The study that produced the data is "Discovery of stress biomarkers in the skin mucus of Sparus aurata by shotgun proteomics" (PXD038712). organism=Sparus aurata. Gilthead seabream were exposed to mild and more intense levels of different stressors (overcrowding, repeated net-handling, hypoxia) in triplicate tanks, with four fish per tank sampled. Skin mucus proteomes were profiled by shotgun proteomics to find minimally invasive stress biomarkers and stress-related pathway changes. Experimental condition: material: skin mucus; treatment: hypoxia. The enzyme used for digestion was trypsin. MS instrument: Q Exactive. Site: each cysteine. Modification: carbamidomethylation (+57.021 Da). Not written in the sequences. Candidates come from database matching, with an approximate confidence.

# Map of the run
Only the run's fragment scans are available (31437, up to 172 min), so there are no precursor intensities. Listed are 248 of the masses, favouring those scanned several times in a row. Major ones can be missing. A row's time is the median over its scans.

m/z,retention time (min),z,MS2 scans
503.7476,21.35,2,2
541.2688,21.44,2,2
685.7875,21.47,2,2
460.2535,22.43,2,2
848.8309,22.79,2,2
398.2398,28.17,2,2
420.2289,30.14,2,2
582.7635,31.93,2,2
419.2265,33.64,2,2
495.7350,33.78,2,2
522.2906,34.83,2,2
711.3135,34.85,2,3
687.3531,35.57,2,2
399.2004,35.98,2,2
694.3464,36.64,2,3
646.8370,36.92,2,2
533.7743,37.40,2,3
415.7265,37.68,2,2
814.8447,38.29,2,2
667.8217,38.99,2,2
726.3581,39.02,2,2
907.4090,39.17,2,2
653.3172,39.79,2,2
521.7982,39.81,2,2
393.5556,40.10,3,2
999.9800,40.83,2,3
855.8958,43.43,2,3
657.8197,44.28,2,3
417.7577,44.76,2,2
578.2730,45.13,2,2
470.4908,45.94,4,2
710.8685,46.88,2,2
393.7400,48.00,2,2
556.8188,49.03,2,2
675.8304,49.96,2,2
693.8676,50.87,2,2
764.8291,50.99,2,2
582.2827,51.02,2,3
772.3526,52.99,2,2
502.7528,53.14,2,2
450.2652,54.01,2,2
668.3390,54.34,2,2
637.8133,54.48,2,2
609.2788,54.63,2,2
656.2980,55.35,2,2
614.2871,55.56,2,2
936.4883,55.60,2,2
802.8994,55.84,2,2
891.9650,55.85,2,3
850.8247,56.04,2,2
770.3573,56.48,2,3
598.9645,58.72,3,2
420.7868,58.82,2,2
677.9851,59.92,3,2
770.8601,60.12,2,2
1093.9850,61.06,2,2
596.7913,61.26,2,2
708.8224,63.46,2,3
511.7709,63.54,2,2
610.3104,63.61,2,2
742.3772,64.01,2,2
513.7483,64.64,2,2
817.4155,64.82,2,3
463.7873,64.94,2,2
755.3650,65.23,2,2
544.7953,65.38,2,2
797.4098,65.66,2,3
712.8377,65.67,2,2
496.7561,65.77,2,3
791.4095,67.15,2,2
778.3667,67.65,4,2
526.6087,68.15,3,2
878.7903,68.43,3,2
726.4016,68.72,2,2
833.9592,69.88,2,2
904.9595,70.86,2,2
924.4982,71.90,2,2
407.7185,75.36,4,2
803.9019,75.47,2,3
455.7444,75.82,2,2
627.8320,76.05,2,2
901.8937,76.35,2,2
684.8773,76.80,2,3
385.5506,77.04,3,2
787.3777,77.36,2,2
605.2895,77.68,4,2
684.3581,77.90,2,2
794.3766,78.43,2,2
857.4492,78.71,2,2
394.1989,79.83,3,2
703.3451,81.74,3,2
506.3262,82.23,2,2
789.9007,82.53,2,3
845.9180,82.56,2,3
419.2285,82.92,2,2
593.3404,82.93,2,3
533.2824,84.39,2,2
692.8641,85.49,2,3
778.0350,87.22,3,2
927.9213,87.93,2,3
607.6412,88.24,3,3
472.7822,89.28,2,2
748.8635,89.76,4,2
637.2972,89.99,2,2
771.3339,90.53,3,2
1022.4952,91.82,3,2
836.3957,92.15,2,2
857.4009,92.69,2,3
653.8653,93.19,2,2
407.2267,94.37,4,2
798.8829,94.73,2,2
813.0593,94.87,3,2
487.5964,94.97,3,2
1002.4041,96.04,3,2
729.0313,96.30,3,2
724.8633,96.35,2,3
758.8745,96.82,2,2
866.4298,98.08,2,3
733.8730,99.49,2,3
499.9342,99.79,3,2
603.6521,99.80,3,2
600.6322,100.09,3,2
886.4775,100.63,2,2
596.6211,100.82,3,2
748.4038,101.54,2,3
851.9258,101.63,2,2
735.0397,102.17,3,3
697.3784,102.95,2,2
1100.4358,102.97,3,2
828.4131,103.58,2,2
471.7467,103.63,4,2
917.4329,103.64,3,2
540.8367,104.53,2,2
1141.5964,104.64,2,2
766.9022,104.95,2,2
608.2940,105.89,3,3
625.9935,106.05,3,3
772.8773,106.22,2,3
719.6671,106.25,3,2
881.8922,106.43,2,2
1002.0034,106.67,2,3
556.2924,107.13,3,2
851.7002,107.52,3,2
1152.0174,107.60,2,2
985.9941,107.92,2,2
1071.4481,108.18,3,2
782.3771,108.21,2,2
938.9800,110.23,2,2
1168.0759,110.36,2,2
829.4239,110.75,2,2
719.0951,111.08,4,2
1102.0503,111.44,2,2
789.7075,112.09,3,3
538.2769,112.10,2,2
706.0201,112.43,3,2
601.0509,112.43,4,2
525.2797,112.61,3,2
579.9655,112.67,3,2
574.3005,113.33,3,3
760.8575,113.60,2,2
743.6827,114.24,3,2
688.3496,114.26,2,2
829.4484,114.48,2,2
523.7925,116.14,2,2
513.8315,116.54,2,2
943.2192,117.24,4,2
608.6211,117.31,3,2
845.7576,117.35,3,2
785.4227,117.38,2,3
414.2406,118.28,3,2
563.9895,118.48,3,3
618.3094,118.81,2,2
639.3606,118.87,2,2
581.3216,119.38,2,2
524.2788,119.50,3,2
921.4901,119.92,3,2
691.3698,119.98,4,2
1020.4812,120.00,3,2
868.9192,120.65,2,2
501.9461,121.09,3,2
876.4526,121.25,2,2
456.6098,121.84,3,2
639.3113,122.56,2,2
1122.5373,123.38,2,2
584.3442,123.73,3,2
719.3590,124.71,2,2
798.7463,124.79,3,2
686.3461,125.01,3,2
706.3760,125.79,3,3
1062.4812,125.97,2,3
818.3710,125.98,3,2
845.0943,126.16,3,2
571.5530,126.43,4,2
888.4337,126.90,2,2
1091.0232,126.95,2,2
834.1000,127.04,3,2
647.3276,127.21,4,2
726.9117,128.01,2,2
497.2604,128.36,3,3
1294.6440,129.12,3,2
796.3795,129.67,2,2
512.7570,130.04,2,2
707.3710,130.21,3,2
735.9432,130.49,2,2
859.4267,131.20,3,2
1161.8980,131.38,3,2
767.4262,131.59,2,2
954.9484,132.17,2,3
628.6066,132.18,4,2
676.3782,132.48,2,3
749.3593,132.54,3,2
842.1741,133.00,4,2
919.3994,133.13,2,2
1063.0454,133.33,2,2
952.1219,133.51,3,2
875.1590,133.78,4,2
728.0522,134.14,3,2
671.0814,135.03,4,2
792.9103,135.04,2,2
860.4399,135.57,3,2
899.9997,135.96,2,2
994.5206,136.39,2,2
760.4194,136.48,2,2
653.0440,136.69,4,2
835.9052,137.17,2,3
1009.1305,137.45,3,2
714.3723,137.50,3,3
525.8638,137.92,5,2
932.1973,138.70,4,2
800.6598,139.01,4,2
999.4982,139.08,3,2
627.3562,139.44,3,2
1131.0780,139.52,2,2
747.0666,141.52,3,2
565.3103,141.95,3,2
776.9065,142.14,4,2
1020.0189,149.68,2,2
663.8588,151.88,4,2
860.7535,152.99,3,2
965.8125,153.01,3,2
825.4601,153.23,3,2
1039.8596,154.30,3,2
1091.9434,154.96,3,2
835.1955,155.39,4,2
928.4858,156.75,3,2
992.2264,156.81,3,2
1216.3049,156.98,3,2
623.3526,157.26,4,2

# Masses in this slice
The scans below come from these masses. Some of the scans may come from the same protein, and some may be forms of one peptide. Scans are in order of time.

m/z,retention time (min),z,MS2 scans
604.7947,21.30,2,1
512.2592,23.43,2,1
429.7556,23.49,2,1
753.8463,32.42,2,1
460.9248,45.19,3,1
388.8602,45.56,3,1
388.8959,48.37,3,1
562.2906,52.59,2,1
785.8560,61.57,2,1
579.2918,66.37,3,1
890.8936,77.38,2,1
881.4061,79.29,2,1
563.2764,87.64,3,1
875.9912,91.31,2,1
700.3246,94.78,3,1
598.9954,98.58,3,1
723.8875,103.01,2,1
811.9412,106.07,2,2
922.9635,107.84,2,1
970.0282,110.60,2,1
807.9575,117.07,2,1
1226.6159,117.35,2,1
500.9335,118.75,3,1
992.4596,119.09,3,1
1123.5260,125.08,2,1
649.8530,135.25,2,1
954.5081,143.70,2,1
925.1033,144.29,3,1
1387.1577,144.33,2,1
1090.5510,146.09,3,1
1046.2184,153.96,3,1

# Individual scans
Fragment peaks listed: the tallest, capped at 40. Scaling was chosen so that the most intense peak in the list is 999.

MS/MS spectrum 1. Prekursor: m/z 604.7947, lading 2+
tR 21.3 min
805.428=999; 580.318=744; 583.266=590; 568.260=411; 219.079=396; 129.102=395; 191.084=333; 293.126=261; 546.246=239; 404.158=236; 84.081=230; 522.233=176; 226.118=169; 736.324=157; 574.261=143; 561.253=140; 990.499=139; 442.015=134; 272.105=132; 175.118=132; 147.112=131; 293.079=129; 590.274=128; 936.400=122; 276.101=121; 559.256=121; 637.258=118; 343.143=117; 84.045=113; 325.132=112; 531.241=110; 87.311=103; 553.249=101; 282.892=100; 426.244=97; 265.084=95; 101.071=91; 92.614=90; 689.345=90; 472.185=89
Best hit: M(ox)AGQPQPGPPGR
ID confidence: firm
Ions assigned: 84.045: Q-NH3 immonium | 101.071: Q immonium | 175.118: y(1) | 191.084: a(2) | 219.079: b(2) | 276.101: b(3) | 404.158: b(4) | 426.244: y(4) | 580.318: y(6) | 805.428: y(8) | 990.499: y(10)

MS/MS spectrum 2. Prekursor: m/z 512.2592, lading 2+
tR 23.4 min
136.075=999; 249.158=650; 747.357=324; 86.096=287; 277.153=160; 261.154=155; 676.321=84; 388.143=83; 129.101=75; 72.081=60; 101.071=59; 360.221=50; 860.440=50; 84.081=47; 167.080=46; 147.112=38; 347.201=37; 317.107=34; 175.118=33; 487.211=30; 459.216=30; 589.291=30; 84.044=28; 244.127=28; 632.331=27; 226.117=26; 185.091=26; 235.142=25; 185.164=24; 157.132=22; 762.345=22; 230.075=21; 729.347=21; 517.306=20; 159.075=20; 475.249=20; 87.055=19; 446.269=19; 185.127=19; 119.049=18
Best hit: YLASNDVNK
ID confidence: firm
Ions assigned: 72.081: V immonium | 84.081: K-NH3 immonium | 86.096: L/I immonium | 87.055: N immonium | 129.101: y(1)-H2O | 136.075: Y immonium | 147.112: y(1) | 157.132: int LA-CO | 159.075: int AS | 185.127: int LA | 230.075: int ND | 244.127: y(2)-NH3 | 249.158: a(2) | 261.154: y(2) | 277.153: b(2) | 317.107: int SND | 360.221: y(3) | 388.143: int ASND | 475.249: y(4) | 589.291: y(5) | 676.321: y(6) | 729.347: y(7)-H2O | 747.357: y(7) | 860.440: y(8)
Further peaks fit a co-eluting peptide: EMQDAVATR [z=2] - 175.118: y(1) | 347.201: y(3) | 446.269: y(4) | 517.306: y(5) | 632.331: y(6)

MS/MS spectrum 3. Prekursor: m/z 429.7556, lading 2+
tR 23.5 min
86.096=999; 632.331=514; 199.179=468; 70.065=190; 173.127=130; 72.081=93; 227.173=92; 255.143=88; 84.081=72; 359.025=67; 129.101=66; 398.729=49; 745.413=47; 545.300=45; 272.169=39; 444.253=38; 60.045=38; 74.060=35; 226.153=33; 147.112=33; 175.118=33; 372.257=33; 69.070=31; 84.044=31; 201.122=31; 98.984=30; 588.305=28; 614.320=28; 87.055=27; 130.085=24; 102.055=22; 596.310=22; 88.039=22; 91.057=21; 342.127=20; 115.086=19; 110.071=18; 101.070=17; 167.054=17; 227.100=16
Best hit: IISTATPR
ID confidence: firm
Ions assigned: 60.045: S immonium | 70.065: P immonium | 74.060: T immonium | 86.096: L/I immonium | 173.127: int IS-CO | 175.118: y(1) | 199.179: a(2) | 201.122: int IS | 227.173: b(2) | 255.143: y(2)-NH3 | 272.169: y(2) | 444.253: y(4) | 545.300: y(5) | 614.320: y(6)-H2O | 632.331: y(6) | 745.413: y(7)

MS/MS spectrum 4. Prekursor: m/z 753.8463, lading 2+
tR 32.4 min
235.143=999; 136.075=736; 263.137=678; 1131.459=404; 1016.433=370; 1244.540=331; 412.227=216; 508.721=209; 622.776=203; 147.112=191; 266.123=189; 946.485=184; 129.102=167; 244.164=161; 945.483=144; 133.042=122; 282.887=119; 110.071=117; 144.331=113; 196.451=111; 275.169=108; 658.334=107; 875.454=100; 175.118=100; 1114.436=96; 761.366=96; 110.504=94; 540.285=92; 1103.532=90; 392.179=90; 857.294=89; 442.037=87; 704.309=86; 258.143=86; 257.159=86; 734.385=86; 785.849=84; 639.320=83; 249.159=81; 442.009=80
Best hit: VYLDGCCVQHQK
ID confidence: firm
Ions assigned: 110.071: H immonium | 129.102: y(1)-H2O | 133.042: C(cam) immonium | 136.075: Y immonium | 147.112: y(1) | 235.143: a(2) | 257.159: y(2)-H2O | 258.143: y(2)-NH3 | 263.137: b(2) | 266.123: int QH | 275.169: y(2) | 392.179: int YLD | 412.227: y(3) | 508.721: y(8) 2+ | 540.285: y(4) | 622.776: y(10) 2+ | 704.309: y(11) 2+ | 1016.433: y(8) | 1114.436: y(9)-NH3 | 1131.459: y(9) | 1244.540: y(10)

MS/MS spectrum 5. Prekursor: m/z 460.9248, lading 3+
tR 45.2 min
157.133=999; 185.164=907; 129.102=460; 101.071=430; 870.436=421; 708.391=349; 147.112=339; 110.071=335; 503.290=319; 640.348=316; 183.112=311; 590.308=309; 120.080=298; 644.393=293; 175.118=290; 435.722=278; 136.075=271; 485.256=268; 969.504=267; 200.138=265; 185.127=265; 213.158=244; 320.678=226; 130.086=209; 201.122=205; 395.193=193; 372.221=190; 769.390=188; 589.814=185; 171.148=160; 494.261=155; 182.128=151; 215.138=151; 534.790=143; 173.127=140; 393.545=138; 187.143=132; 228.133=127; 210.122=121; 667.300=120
Best hit: ALQVVTEHSQLR
ID confidence: firm
Ions assigned: 101.071: Q immonium | 110.071: H immonium | 157.133: a(2) | 173.127: int VT-CO | 175.118: y(1) | 183.112: int VT-H2O | 185.127: b(2) | 200.138: int QV-CO | 201.122: int VT | 228.133: int QV | 320.678: y(5) 2+ | 435.722: y(7) 2+ | 485.256: y(8) 2+ | 503.290: y(4) | 534.790: y(9) 2+ | 589.814: y(10)-H2O 2+ | 590.308: y(10)-NH3 2+ | 640.348: y(5) | 769.390: y(6) | 870.436: y(7) | 969.504: y(8)

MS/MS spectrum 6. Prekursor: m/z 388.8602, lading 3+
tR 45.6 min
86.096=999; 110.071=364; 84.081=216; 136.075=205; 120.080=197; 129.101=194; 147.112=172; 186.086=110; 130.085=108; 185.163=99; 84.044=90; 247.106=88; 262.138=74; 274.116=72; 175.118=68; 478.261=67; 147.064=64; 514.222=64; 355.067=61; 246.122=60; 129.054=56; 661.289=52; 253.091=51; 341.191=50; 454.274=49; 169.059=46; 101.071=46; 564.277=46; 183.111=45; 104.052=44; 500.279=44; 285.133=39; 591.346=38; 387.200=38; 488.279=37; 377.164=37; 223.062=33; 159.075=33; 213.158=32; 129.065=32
Best hit: QYIVFHDDK
ID confidence: firm
Ions assigned: 84.044: Q-NH3 immonium | 84.081: K-NH3 immonium | 86.096: L/I immonium | 101.071: a(1) | 110.071: H immonium | 120.080: F immonium | 129.101: y(1)-H2O | 130.085: y(1)-NH3 | 136.075: Y immonium | 147.112: y(1) | 185.163: int IV-CO | 213.158: int IV | 253.091: int HD | 262.138: y(2) | 274.116: b(2)-H2O | 285.133: int FH | 377.164: y(3) | 387.200: b(3)-H2O | 514.222: y(4) | 661.289: y(5)

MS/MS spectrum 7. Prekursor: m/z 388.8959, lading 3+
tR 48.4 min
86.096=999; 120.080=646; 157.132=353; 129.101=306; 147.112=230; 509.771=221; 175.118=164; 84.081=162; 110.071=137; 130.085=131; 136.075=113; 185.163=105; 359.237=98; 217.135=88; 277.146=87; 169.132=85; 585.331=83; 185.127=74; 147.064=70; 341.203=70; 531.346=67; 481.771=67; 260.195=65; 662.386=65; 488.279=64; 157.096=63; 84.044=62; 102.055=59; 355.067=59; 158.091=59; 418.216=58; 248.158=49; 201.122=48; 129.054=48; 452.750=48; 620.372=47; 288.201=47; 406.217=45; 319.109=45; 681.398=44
Best hit: AIEGIHNVALK
ID confidence: good
Ions assigned: 84.044: E-H2O immonium | 84.081: K-NH3 immonium | 86.096: L/I immonium | 102.055: E immonium | 110.071: H immonium | 129.101: y(1)-H2O | 130.085: y(1)-NH3 | 147.112: y(1) | 157.132: a(2) | 185.127: b(2) | 260.195: y(2) | 341.203: y(6) 2+ | 481.771: y(9)-H2O 2+ | 681.398: y(6)
Further peaks fit a co-eluting peptide: FNRYPEALR [z=3] - 175.118: y(1) | 288.201: y(2) | 359.237: y(3) | 418.216: b(3) | 488.279: y(4) | 585.331: y(5)

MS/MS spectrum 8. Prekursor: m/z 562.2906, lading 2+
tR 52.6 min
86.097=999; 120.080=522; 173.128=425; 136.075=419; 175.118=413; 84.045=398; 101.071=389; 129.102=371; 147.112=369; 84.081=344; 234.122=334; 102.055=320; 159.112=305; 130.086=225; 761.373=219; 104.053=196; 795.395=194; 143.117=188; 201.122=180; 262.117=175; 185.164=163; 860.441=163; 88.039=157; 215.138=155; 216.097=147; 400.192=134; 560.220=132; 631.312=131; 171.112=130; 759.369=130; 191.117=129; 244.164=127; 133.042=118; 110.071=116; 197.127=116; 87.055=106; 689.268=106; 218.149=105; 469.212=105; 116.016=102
Best hit: SLQSSVAFER
ID confidence: good
Ions assigned: 84.045: E-H2O immonium | 86.097: L/I immonium | 101.071: Q immonium | 102.055: E immonium | 120.080: F immonium | 173.128: a(2) | 175.118: y(1) | 201.122: b(2) | 795.395: y(7)

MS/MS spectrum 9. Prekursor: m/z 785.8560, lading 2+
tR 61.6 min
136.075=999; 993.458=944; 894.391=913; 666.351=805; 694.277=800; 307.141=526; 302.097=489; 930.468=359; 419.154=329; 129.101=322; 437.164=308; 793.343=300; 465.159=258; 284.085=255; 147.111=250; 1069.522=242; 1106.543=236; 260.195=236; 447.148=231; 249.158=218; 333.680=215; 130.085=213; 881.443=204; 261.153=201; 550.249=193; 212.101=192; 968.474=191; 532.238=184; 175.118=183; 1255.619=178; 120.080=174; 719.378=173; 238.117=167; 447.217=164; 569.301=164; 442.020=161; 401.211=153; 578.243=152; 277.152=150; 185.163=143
Best hit: EGDYIVTVGNTDCK
ID confidence: firm
Ions assigned: 129.101: y(1)-H2O | 130.085: y(1)-NH3 | 136.075: Y immonium | 147.111: y(1) | 249.158: int YI-CO | 277.152: int YI | 284.085: b(3)-H2O | 302.097: b(3) | 307.141: y(2) | 437.164: a(4) | 447.148: b(4)-H2O | 465.159: b(4) | 550.249: a(5) | 578.243: b(5) | 694.277: y(6) | 793.343: y(7) | 894.391: y(8) | 993.458: y(9) | 1106.543: y(10)

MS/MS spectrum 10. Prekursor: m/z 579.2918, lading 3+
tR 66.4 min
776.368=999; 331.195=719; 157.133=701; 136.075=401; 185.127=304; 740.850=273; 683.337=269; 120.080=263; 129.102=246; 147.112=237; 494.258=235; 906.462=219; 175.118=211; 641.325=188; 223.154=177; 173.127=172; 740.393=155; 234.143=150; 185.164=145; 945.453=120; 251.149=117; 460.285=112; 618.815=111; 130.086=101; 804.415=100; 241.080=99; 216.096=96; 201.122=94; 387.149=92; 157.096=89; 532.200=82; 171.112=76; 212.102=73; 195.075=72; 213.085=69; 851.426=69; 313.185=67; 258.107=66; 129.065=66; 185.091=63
Best hit: ALADENEYVRDTALR
ID confidence: good
Ions assigned: 136.075: Y immonium | 157.133: a(2) | 175.118: y(1) | 185.127: b(2) | 460.285: y(4) | 618.815: y(10) 2+ | 683.337: y(11) 2+ | 740.850: y(12) 2+ | 776.368: y(13) 2+
Further peaks fit a co-eluting peptide: QEEYQTSQVFYPSK [z=3] - 147.112: y(1) | 234.143: y(2) | 258.107: b(2) | 331.195: y(3) | 387.149: b(3) | 494.258: y(4) | 641.325: y(5) | 740.393: y(6)

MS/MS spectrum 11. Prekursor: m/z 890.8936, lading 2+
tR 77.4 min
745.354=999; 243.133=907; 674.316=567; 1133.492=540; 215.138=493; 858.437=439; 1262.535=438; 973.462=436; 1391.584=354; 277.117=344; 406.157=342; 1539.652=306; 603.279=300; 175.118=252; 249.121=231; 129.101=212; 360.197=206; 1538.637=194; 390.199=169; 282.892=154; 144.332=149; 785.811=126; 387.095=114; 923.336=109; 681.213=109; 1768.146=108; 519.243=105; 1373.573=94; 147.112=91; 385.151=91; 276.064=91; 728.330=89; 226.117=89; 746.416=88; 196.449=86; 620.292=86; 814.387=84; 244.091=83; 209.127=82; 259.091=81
Best hit: IEFEECDIAANEANR
ID confidence: firm
Ions assigned: 175.118: y(1) | 215.138: a(2) | 243.133: b(2) | 244.091: int NE | 249.121: int EF-CO | 259.091: int EE | 276.064: int CD | 277.117: int EF | 360.197: y(3) | 390.199: b(3) | 406.157: int EFE | 519.243: b(4) | 603.279: y(5) | 674.316: y(6) | 728.330: y(7)-NH3 | 745.354: y(7) | 858.437: y(8) | 923.336: b(7) | 973.462: y(9) | 1133.492: y(10) | 1262.535: y(11) | 1373.573: y(12)-H2O | 1391.584: y(12) | 1538.637: y(13) | 1539.652: y(13) 13C

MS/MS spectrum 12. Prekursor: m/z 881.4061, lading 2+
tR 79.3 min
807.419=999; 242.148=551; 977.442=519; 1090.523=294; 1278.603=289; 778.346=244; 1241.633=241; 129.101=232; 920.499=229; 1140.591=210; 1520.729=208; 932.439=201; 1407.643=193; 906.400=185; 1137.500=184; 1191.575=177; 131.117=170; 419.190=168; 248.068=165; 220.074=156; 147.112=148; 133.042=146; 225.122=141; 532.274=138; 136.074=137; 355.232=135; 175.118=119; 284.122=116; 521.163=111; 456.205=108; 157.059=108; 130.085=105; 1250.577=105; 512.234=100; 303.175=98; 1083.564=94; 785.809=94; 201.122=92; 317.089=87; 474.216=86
Best hit: CSSGETGYIPASYIEK
ID confidence: good
Ions assigned: 129.101: y(1)-H2O | 130.085: y(1)-NH3 | 133.042: a(1) | 136.074: Y immonium | 147.112: y(1) | 220.074: a(2) | 248.068: b(2) | 317.089: b(3)-H2O | 419.190: int PASY | 521.163: b(5) | 532.274: int PASYI | 807.419: y(7) | 920.499: y(8) | 1083.564: y(9) | 1140.591: y(10) | 1241.633: y(11)

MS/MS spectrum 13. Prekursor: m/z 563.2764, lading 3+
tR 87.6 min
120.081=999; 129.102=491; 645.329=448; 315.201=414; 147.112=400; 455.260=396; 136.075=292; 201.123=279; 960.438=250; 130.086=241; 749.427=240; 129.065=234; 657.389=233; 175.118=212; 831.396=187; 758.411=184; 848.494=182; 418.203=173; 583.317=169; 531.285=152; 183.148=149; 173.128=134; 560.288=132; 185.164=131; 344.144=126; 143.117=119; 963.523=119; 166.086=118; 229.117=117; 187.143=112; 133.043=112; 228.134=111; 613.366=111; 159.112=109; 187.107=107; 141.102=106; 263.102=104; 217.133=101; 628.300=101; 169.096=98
Best hit: IDDLTDEGALNINER
ID confidence: firm
Ions assigned: 175.118: y(1) | 201.123: a(2) | 229.117: b(2) | 344.144: b(3) | 418.203: y(3) | 455.260: int LNIN | 531.285: y(4) | 628.300: y(5)-NH3 | 645.329: y(5) | 758.411: y(6)

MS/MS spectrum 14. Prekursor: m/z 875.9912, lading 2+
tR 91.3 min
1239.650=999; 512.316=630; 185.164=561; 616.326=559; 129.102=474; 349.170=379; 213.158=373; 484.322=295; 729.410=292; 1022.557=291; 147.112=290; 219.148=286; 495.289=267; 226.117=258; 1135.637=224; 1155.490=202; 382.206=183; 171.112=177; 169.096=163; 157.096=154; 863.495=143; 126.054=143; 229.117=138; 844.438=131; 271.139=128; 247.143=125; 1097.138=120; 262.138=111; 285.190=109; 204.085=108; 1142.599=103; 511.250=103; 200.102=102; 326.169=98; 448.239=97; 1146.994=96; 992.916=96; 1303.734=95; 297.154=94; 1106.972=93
Best hit: KGVNLPGAAVDLPAVSDK
ID confidence: firm
Ions assigned: 129.102: y(1)-H2O | 147.112: y(1) | 157.096: int GV | 169.096: b(2)-NH3 | 171.112: int AV | 200.102: int GAA | 226.117: int PGA | 229.117: int DL | 262.138: y(2) | 271.139: int GVN | 285.190: b(3) | 297.154: int PGAA | 326.169: int DLP | 349.170: y(3) | 382.206: b(4)-NH3 | 448.239: y(4) | 484.322: a(5) | 495.289: b(5)-NH3 | 511.250: int PGAAVD | 512.316: b(5) | 616.326: y(6) | 729.410: y(7) | 844.438: y(8) | 1022.557: b(11) | 1135.637: b(12) | 1142.599: y(12) | 1239.650: y(13) | 1303.734: b(14)

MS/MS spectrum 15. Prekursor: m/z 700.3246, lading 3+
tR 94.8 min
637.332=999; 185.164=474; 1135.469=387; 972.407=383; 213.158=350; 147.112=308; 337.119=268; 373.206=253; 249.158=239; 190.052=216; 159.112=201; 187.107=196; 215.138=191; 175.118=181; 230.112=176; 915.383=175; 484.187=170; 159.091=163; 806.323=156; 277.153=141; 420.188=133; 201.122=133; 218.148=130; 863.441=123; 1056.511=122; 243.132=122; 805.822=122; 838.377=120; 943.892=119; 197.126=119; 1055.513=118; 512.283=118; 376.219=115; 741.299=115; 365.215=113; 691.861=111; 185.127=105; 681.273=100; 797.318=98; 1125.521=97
Best hit: IVYLECSVYGPHMQCSR
ID confidence: firm
Ions assigned: 175.118: y(1) | 185.164: a(2) | 213.158: b(2) | 376.219: b(3) | 681.273: y(5) | 741.299: y(12) 2+ | 797.318: y(13)-NH3 2+ | 805.822: y(13) 2+ | 806.323: y(13) 2+ 13C | 915.383: y(7) | 943.892: y(15) 2+ | 972.407: y(8) | 1135.469: y(9)

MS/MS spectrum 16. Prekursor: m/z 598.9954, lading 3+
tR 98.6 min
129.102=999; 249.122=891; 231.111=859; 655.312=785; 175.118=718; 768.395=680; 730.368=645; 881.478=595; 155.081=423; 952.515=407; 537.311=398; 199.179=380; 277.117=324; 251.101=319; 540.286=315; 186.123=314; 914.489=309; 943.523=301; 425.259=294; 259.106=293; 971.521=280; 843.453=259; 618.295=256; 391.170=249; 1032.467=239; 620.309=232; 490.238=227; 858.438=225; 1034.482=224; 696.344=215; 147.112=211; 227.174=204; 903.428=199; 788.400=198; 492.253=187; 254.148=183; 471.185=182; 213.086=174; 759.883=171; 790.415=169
Best hit: KLDASSQLALIDDLHR
ID confidence: firm
Ions assigned: 175.118: y(1) | 425.259: y(3) | 540.286: y(4) | 655.312: y(5) | 730.368: b(7) | 768.395: y(6) | 843.453: b(8) | 881.478: y(7) | 914.489: b(9) | 952.515: y(8)

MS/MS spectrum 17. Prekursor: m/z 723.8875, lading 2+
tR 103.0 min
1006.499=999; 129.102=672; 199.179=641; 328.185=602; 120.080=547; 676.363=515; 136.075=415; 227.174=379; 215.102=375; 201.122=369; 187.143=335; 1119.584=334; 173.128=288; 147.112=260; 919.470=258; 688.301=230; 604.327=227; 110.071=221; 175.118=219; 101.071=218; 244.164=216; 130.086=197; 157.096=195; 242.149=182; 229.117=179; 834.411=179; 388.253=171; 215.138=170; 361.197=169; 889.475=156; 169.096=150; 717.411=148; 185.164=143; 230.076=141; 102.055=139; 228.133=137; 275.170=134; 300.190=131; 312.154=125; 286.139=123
Best hit: VDIISSDISELQK
ID confidence: firm
Ions assigned: 101.071: Q immonium | 102.055: E immonium | 129.102: y(1)-H2O | 130.086: y(1)-NH3 | 147.112: y(1) | 215.102: b(2) | 275.170: y(2) | 300.190: a(3) | 328.185: b(3) | 388.253: y(3) | 604.327: y(5) | 717.411: y(6) | 919.470: y(8) | 1006.499: y(9) | 1119.584: y(10)

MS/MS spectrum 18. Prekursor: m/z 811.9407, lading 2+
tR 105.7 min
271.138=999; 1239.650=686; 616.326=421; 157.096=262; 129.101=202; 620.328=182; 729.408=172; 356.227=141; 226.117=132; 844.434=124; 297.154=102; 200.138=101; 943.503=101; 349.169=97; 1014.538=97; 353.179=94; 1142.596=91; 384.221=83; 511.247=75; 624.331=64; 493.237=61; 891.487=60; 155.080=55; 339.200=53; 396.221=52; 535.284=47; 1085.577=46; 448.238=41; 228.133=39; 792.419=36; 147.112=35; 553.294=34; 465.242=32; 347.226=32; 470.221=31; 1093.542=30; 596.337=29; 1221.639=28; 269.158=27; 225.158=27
Against scan 14, the neutral mass is about 128.10 Da lighter. The peaks in common include scan 14's y(1), y(3), y(4), y(6), y(7), y(8), y(12) and y(13). Moved by the same mass: that scan's b(5) to 384.221 (b(4) here).
Best hit: GVNLPGAAVDLPAVSDK
ID confidence: firm
Ions assigned: 129.101: a(2) | 147.112: y(1) | 155.080: int PG | 157.096: b(2) | 200.138: int NL-CO | 226.117: int PGA | 228.133: int NL | 271.138: b(3) | 297.154: int PGAA | 339.200: int LPGA | 349.169: y(3) | 356.227: a(4) | 384.221: b(4) | 396.221: int PGAAV | 448.238: y(4) | 470.221: int PAVSD | 511.247: int PGAAVD | 616.326: y(6) | 620.328: y(13) 2+ | 729.408: y(7) | 844.434: y(8) | 943.503: y(9) | 1014.538: y(10) | 1085.577: y(11) | 1142.596: y(12) | 1221.639: y(13)-H2O | 1239.650: y(13)

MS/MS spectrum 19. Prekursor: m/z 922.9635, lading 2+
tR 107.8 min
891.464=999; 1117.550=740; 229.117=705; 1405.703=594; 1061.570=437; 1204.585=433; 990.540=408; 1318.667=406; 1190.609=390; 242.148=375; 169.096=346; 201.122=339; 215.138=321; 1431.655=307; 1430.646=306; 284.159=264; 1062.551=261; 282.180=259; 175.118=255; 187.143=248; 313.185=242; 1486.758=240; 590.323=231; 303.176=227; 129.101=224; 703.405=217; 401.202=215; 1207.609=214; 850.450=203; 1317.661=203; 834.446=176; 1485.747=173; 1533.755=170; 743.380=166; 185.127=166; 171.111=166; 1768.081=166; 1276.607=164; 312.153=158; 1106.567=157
Best hit: VEMPALSPTMEEGNIVK
ID confidence: good
Ions assigned: 129.101: y(1)-H2O | 201.122: a(2) | 229.117: b(2) | 282.180: int PAL | 743.380: y(14) 2+ | 1117.550: y(10) | 1204.585: y(11) | 1317.661: y(12) | 1485.747: y(14) | 1486.758: y(14) 13C

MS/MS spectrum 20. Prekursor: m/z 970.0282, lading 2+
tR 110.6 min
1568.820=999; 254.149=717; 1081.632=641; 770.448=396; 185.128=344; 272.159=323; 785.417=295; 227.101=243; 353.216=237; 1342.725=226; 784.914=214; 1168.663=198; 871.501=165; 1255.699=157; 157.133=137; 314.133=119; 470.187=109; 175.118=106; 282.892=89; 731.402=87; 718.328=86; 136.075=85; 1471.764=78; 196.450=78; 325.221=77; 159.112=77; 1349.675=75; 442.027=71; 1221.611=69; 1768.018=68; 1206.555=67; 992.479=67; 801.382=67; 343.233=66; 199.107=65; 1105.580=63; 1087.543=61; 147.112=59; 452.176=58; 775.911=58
Best hit: ALSVPESSSPLTPLQSGLR
ID confidence: firm
Ions assigned: 157.133: a(2) | 175.118: y(1) | 185.128: b(2) | 199.107: int TP | 227.101: int PE | 254.149: b(3)-H2O | 272.159: b(3) | 314.133: int PES | 353.216: b(4)-H2O | 770.448: y(7) | 775.911: y(15)-H2O 2+ | 784.914: y(15) 2+ | 785.417: y(15) 2+ 13C | 871.501: y(8) | 1081.632: y(10) | 1168.663: y(11) | 1255.699: y(12) | 1342.725: y(13) | 1471.764: y(14) | 1568.820: y(15)

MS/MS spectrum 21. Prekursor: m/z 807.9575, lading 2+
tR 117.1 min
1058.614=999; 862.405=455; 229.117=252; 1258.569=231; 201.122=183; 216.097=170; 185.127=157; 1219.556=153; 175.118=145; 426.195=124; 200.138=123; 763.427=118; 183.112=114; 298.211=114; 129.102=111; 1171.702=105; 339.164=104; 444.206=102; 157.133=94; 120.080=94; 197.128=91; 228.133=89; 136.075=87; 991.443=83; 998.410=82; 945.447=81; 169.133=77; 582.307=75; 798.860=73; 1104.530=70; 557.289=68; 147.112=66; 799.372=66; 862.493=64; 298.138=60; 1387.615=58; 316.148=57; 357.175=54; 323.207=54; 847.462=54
Best hit: DLSQLPVVTSSTIVR
ID confidence: firm
Ions assigned: 169.133: int PV-CO | 175.118: y(1) | 197.128: int PV | 201.122: a(2) | 216.097: int SQ | 229.117: b(2) | 298.138: b(3)-H2O | 316.148: b(3) | 426.195: b(4)-H2O | 444.206: b(4) | 557.289: b(5) | 763.427: y(7) | 862.493: y(8) | 1058.614: y(10) | 1171.702: y(11)
Further peaks fit a co-eluting peptide: ALLVDLEPGTMDSVR [z=2] - 185.127: b(2) | 298.211: b(3) | 862.405: y(8) | 991.443: y(9) | 1104.530: y(10) | 1219.556: y(11)

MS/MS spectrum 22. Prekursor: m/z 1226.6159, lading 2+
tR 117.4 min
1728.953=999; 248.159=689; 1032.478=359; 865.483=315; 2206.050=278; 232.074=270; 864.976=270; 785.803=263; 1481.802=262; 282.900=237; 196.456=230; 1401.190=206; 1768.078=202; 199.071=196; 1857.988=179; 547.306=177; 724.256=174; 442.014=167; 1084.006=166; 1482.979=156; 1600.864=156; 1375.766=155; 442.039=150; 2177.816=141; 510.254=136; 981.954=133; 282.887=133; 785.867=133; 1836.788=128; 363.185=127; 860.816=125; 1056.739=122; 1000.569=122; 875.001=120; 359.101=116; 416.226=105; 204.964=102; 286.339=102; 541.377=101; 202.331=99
Best hit: ACESFEPGSIQYRPIGIALDTK
ID confidence: good
Ions assigned: 232.074: b(2) | 248.159: y(2) | 363.185: y(3) | 547.306: y(5) | 724.256: b(6) | 864.976: y(16) 2+ | 865.483: y(16) 2+ 13C | 1728.953: y(16) | 1857.988: y(17)

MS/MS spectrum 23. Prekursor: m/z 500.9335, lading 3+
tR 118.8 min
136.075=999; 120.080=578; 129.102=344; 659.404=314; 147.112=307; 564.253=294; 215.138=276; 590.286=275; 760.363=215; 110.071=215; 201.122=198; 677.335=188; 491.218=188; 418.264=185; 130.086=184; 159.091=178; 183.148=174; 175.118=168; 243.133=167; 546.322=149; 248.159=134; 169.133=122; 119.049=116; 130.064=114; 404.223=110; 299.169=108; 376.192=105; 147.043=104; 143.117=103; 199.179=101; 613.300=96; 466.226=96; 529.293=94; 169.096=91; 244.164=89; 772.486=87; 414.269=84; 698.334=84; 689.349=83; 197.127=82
Best hit: DGETPASAIIQGITK
ID confidence: good
Ions assigned: 129.102: y(1)-H2O | 130.086: y(1)-NH3 | 147.112: y(1) | 201.122: y(4)-NH3 2+ | 248.159: y(2) | 299.169: int IQG | 418.264: y(4) | 529.293: y(5)-NH3 | 546.322: y(5) | 659.404: y(6) | 772.486: y(7)

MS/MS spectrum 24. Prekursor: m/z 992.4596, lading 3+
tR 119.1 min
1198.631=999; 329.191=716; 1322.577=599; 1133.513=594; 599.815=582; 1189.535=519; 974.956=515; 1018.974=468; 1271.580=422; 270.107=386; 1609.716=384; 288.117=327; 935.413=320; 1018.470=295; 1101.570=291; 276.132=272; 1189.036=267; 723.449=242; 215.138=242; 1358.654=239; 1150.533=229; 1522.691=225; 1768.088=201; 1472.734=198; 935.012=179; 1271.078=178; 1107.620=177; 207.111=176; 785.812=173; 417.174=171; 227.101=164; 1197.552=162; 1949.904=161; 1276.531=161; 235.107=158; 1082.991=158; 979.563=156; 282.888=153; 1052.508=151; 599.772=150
Best hit: AESFFQTESPELSSIGDEEETMRVEK
ID confidence: good
Ions assigned: 270.107: b(3)-H2O | 288.117: b(3) | 417.174: b(4)-H2O | 974.956: y(17) 2+ | 1018.470: y(18) 2+ | 1018.974: y(18) 2+ 13C | 1082.991: y(19) 2+ | 1133.513: y(20) 2+ | 1150.533: y(9) | 1189.036: y(21)-NH3 2+ | 1189.535: y(21)-NH3 2+ 13C | 1197.552: y(21) 2+ | 1271.078: y(22) 2+ | 1271.580: y(22) 2+ 13C | 1322.577: y(11) | 1522.691: y(13) | 1609.716: y(14)

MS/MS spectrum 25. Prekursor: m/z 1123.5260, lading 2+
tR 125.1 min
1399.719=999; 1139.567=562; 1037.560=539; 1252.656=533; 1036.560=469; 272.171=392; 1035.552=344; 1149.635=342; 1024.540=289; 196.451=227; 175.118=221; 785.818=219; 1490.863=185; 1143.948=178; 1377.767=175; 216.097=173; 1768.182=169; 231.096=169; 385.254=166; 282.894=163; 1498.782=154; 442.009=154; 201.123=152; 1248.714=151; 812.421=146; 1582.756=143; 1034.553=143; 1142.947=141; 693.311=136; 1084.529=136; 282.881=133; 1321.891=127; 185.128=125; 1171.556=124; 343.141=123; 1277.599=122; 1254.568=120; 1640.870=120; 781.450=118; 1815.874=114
Best hit: AETESDDVFIDENGPELLPR
ID confidence: firm
Ions assigned: 175.118: y(1) | 272.171: y(2) | 385.254: y(3) | 781.450: y(7) | 1024.540: y(9) | 1139.567: y(10) | 1252.656: y(11) | 1399.719: y(12) | 1498.782: y(13) | 1815.874: y(16)

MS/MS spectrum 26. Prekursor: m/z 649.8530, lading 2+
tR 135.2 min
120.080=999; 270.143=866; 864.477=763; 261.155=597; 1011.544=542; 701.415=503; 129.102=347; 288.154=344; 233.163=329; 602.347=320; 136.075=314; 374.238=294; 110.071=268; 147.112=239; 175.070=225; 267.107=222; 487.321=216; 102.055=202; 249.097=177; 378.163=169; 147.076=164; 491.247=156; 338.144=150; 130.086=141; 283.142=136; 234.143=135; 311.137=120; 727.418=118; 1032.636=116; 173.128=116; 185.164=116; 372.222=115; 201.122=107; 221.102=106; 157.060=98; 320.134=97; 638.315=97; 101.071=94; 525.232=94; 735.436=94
Best hit: SSLFYVDLIGGK
ID confidence: firm
Ions assigned: 120.080: F immonium | 129.102: y(1)-H2O | 130.086: y(1)-NH3 | 136.075: Y immonium | 147.076: a(2) | 147.112: y(1) | 157.060: b(2)-H2O | 173.128: int SL-CO | 175.070: b(2) | 201.122: int SL | 261.155: y(3) | 270.143: b(3)-H2O | 283.142: int FY-CO | 288.154: b(3) | 311.137: int FY | 374.238: y(4) | 378.163: int YVD | 487.321: y(5) | 491.247: int YVDL | 525.232: int FYVD | 602.347: y(6) | 701.415: y(7) | 864.477: y(8) | 1011.544: y(9)

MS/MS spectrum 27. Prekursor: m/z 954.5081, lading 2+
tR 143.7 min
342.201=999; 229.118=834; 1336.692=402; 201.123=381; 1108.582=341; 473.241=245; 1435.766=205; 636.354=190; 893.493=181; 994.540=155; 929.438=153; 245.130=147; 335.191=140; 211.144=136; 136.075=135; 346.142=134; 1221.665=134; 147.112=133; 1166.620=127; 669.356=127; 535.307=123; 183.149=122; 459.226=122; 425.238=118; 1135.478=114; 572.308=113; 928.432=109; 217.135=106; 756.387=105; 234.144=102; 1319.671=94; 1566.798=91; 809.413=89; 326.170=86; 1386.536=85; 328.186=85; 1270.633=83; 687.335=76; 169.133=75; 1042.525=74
Best hit: DLLMVDINTGSITSLTSK
ID confidence: firm
Ions assigned: 147.112: y(1) | 201.123: a(2) | 217.135: int LM-CO | 229.118: b(2) | 234.144: y(2) | 245.130: int LM | 328.186: int VDI | 335.191: y(3) | 342.201: b(3) | 346.142: int MVD | 459.226: int LMVD | 473.241: b(4) | 535.307: y(5) | 572.308: b(5) | 636.354: y(6) | 687.335: b(6) | 893.493: y(9) | 994.540: y(10) | 1108.582: y(11) | 1221.665: y(12) | 1319.671: y(13)-NH3 | 1336.692: y(13) | 1435.766: y(14) | 1566.798: y(15)

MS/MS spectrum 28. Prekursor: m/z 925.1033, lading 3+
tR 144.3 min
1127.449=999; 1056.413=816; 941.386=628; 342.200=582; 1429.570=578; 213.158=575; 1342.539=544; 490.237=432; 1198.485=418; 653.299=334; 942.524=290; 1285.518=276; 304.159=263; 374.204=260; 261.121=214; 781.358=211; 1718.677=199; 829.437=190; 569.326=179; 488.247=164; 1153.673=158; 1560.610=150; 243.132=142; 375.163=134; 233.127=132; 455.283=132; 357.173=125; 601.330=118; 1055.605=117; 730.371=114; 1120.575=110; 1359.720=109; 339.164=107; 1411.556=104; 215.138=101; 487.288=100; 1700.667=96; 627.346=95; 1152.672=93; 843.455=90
Best hit: VIEINPYLLGTMSGSAADCQYWER
ID confidence: firm
Ions assigned: 213.158: b(2) | 215.138: int IE-CO | 233.127: int PY-CO | 243.132: int IE | 261.121: int PY | 304.159: y(2) | 339.164: int EIN-H2O | 342.200: b(3) | 357.173: int EIN | 374.204: int PYL | 375.163: int NPY | 455.283: b(4) | 487.288: int PYLL | 488.247: int INPY | 490.237: y(3) | 569.326: b(5) | 653.299: y(4) | 781.358: y(5) | 829.437: b(7) | 941.386: y(6) | 942.524: b(8) | 1055.605: b(9) | 1056.413: y(7) | 1127.449: y(8) | 1198.485: y(9) | 1285.518: y(10) | 1342.539: y(11) | 1411.556: y(12)-H2O | 1429.570: y(12) | 1560.610: y(13) | 1700.667: y(15)-H2O | 1718.677: y(15)

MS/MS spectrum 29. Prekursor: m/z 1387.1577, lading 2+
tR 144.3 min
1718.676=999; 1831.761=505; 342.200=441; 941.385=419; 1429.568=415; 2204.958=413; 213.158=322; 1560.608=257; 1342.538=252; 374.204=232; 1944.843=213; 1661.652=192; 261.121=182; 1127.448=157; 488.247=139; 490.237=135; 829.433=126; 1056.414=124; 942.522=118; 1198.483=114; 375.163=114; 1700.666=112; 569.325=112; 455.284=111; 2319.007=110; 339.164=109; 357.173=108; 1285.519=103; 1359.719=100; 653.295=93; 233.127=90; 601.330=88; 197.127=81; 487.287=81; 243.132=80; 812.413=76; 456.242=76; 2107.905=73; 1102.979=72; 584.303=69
The same neutral mass as scan 28, in a different charge state and at about the same time. Shared peaks include that scan's y(7), y(8), y(9), y(10), y(11), y(12), y(13) and y(15).
Best hit: VIEINPYLLGTMSGSAADCQYWER
ID confidence: firm
Ions assigned: 213.158: b(2) | 233.127: int PY-CO | 243.132: int IE | 261.121: int PY | 339.164: int EIN-H2O | 342.200: b(3) | 357.173: int EIN | 374.204: int PYL | 375.163: int NPY | 455.284: b(4) | 487.287: int PYLL | 488.247: int INPY | 490.237: y(3) | 569.325: b(5) | 653.295: y(4) | 812.413: b(7)-NH3 | 829.433: b(7) | 941.385: y(6) | 942.522: b(8) | 1056.414: y(7) | 1102.979: y(19) 2+ | 1127.448: y(8) | 1198.483: y(9) | 1285.519: y(10) | 1342.538: y(11) | 1429.568: y(12) | 1560.608: y(13) | 1661.652: y(14) | 1700.666: y(15)-H2O | 1718.676: y(15) | 1831.761: y(16) | 1944.843: y(17) | 2107.905: y(18) | 2204.958: y(19) | 2319.007: y(20)

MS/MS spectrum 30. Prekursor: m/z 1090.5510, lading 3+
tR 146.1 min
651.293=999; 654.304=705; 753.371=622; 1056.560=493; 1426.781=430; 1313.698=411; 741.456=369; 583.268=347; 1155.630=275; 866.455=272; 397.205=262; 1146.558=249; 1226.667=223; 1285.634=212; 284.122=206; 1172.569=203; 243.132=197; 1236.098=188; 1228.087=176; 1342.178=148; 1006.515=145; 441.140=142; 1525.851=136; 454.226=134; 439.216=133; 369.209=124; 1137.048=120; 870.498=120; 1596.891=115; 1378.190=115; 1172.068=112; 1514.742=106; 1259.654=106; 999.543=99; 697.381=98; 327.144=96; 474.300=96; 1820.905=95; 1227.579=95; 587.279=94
Best hit: LEWSALVQAADELGQRQDLPGELVPDYEK
ID confidence: good
Ions assigned: 243.132: b(2) | 284.122: int PGE | 397.205: int LPGE | 439.216: y(3) | 454.226: int QDLP | 587.279: b(5) | 651.293: y(5) | 1146.558: y(10) | 1172.068: y(21) 2+ | 1172.569: y(21) 2+ 13C | 1227.579: y(22)-NH3 2+ | 1228.087: y(22)-NH3 2+ 13C | 1236.098: y(22) 2+ | 1259.654: y(11) | 1285.634: y(23) 2+ | 1342.178: y(24) 2+

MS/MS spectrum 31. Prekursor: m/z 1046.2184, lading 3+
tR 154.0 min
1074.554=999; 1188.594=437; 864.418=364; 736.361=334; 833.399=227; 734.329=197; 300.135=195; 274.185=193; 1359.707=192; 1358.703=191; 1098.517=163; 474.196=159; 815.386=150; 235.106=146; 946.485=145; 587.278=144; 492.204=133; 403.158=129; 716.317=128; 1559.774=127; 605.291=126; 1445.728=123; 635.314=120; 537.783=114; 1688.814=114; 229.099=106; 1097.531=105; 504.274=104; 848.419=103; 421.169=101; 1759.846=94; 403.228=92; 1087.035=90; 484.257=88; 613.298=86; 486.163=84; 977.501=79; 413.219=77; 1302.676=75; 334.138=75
Best hit: not identified

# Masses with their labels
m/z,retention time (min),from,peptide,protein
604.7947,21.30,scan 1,M(ox)AGQPQPGPPGR,SEC24A
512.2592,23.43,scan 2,YLASNDVNK,PSMB8
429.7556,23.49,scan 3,IISTATPR,GCN1
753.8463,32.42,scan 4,VYLDGCCVQHQK,uba7
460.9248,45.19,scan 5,ALQVVTEHSQLR,GCN1
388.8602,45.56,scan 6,QYIVFHDDK,apeh
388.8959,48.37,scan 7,AIEGIHNVALK,NCKIPSD
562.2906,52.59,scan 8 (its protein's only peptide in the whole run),SLQSSVAFER,Signal transducer and activator of transcription (A0A671V6R4) (rests on one peptide)
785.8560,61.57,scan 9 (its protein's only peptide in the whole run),EGDYIVTVGNTDCK,RHPN2 (rests on one peptide)
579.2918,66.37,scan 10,ALADENEYVRDTALR,GCN1
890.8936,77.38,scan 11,IEFEECDIAANEANR,SH3BGRL
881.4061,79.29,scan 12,CSSGETGYIPASYIEK,NCKIPSD
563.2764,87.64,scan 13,IDDLTDEGALNINER,SEC24A
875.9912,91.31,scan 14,KGVNLPGAAVDLPAVSDK,PKM
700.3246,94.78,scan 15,IVYLECSVYGPHMQCSR,apeh
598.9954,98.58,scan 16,KLDASSQLALIDDLHR,GCN1
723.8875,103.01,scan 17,VDIISSDISELQK,NUP54
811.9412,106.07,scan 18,GVNLPGAAVDLPAVSDK,PKM
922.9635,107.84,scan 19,VEMPALSPTMEEGNIVK,PDHX
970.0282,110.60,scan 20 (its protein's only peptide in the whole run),ALSVPESSSPLTPLQSGLR,TBRG4 (rests on one peptide)
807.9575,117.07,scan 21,DLSQLPVVTSSTIVR,SEC24A
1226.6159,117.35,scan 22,ACESFEPGSIQYRPIGIALDTK,PKM
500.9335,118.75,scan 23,DGETPASAIIQGITK,uba7
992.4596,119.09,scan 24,AESFFQTESPELSSIGDEEETMRVEK,apeh
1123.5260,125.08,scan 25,AETESDDVFIDENGPELLPR,GCN1
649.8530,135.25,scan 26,SSLFYVDLIGGK,apeh
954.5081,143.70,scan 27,DLLMVDINTGSITSLTSK,apeh
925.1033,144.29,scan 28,VIEINPYLLGTMSGSAADCQYWER,PSMB8
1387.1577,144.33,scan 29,VIEINPYLLGTMSGSAADCQYWER,PSMB8
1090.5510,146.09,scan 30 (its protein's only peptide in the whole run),LEWSALVQAADELGQRQDLPGELVPDYEK,TRMT112 (rests on one peptide)
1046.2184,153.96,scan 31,unknown,-

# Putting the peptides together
- Scans 1, 13 and 21: 3 peptides of SEC24 homolog A, COPII coat complex component (SEC24A, A0A671Y534). These scans cover residues 303-314, 454-468 and 988-1002 of its 1132 residues.
- Scans 2, 28 and 29: 2 peptides of Proteasome subunit beta (PSMB8, A0A671XE65). These scans cover residues 96-128 of its 275 residues.
- Scans 3, 5, 10, 16 and 25: 5 peptides of GCN1 activator of EIF2AK4 (GCN1, A0A671VNW3). These scans cover residues 993-1024, 1034-1041, 1771-1785 and 2206-2221 of its 2656 residues.
- Scans 4 and 23: 2 peptides of E1 ubiquitin-activating enzyme (uba7, A0A671XK77). These scans cover residues 166-180 and 533-544 of its 1012 residues.
- Scans 6, 15, 24, 26 and 27: 5 peptides of Acylamino-acid-releasing enzyme (apeh, A0A671UZN5). These scans cover residues 87-95, 192-217, 300-311, 334-350 and 407-424 of its 752 residues.
- Scans 7 and 12: 2 peptides of NCK interacting protein with SH3 domain (NCKIPSD, A0A671YPU9). These scans cover residues 40-55 and 71-81 of its 769 residues.
- Scans 14, 18 and 22: 3 peptides of Pyruvate kinase (PKM, A0A671VT28). These scans cover residues 116-137 and 229-246 of its 553 residues.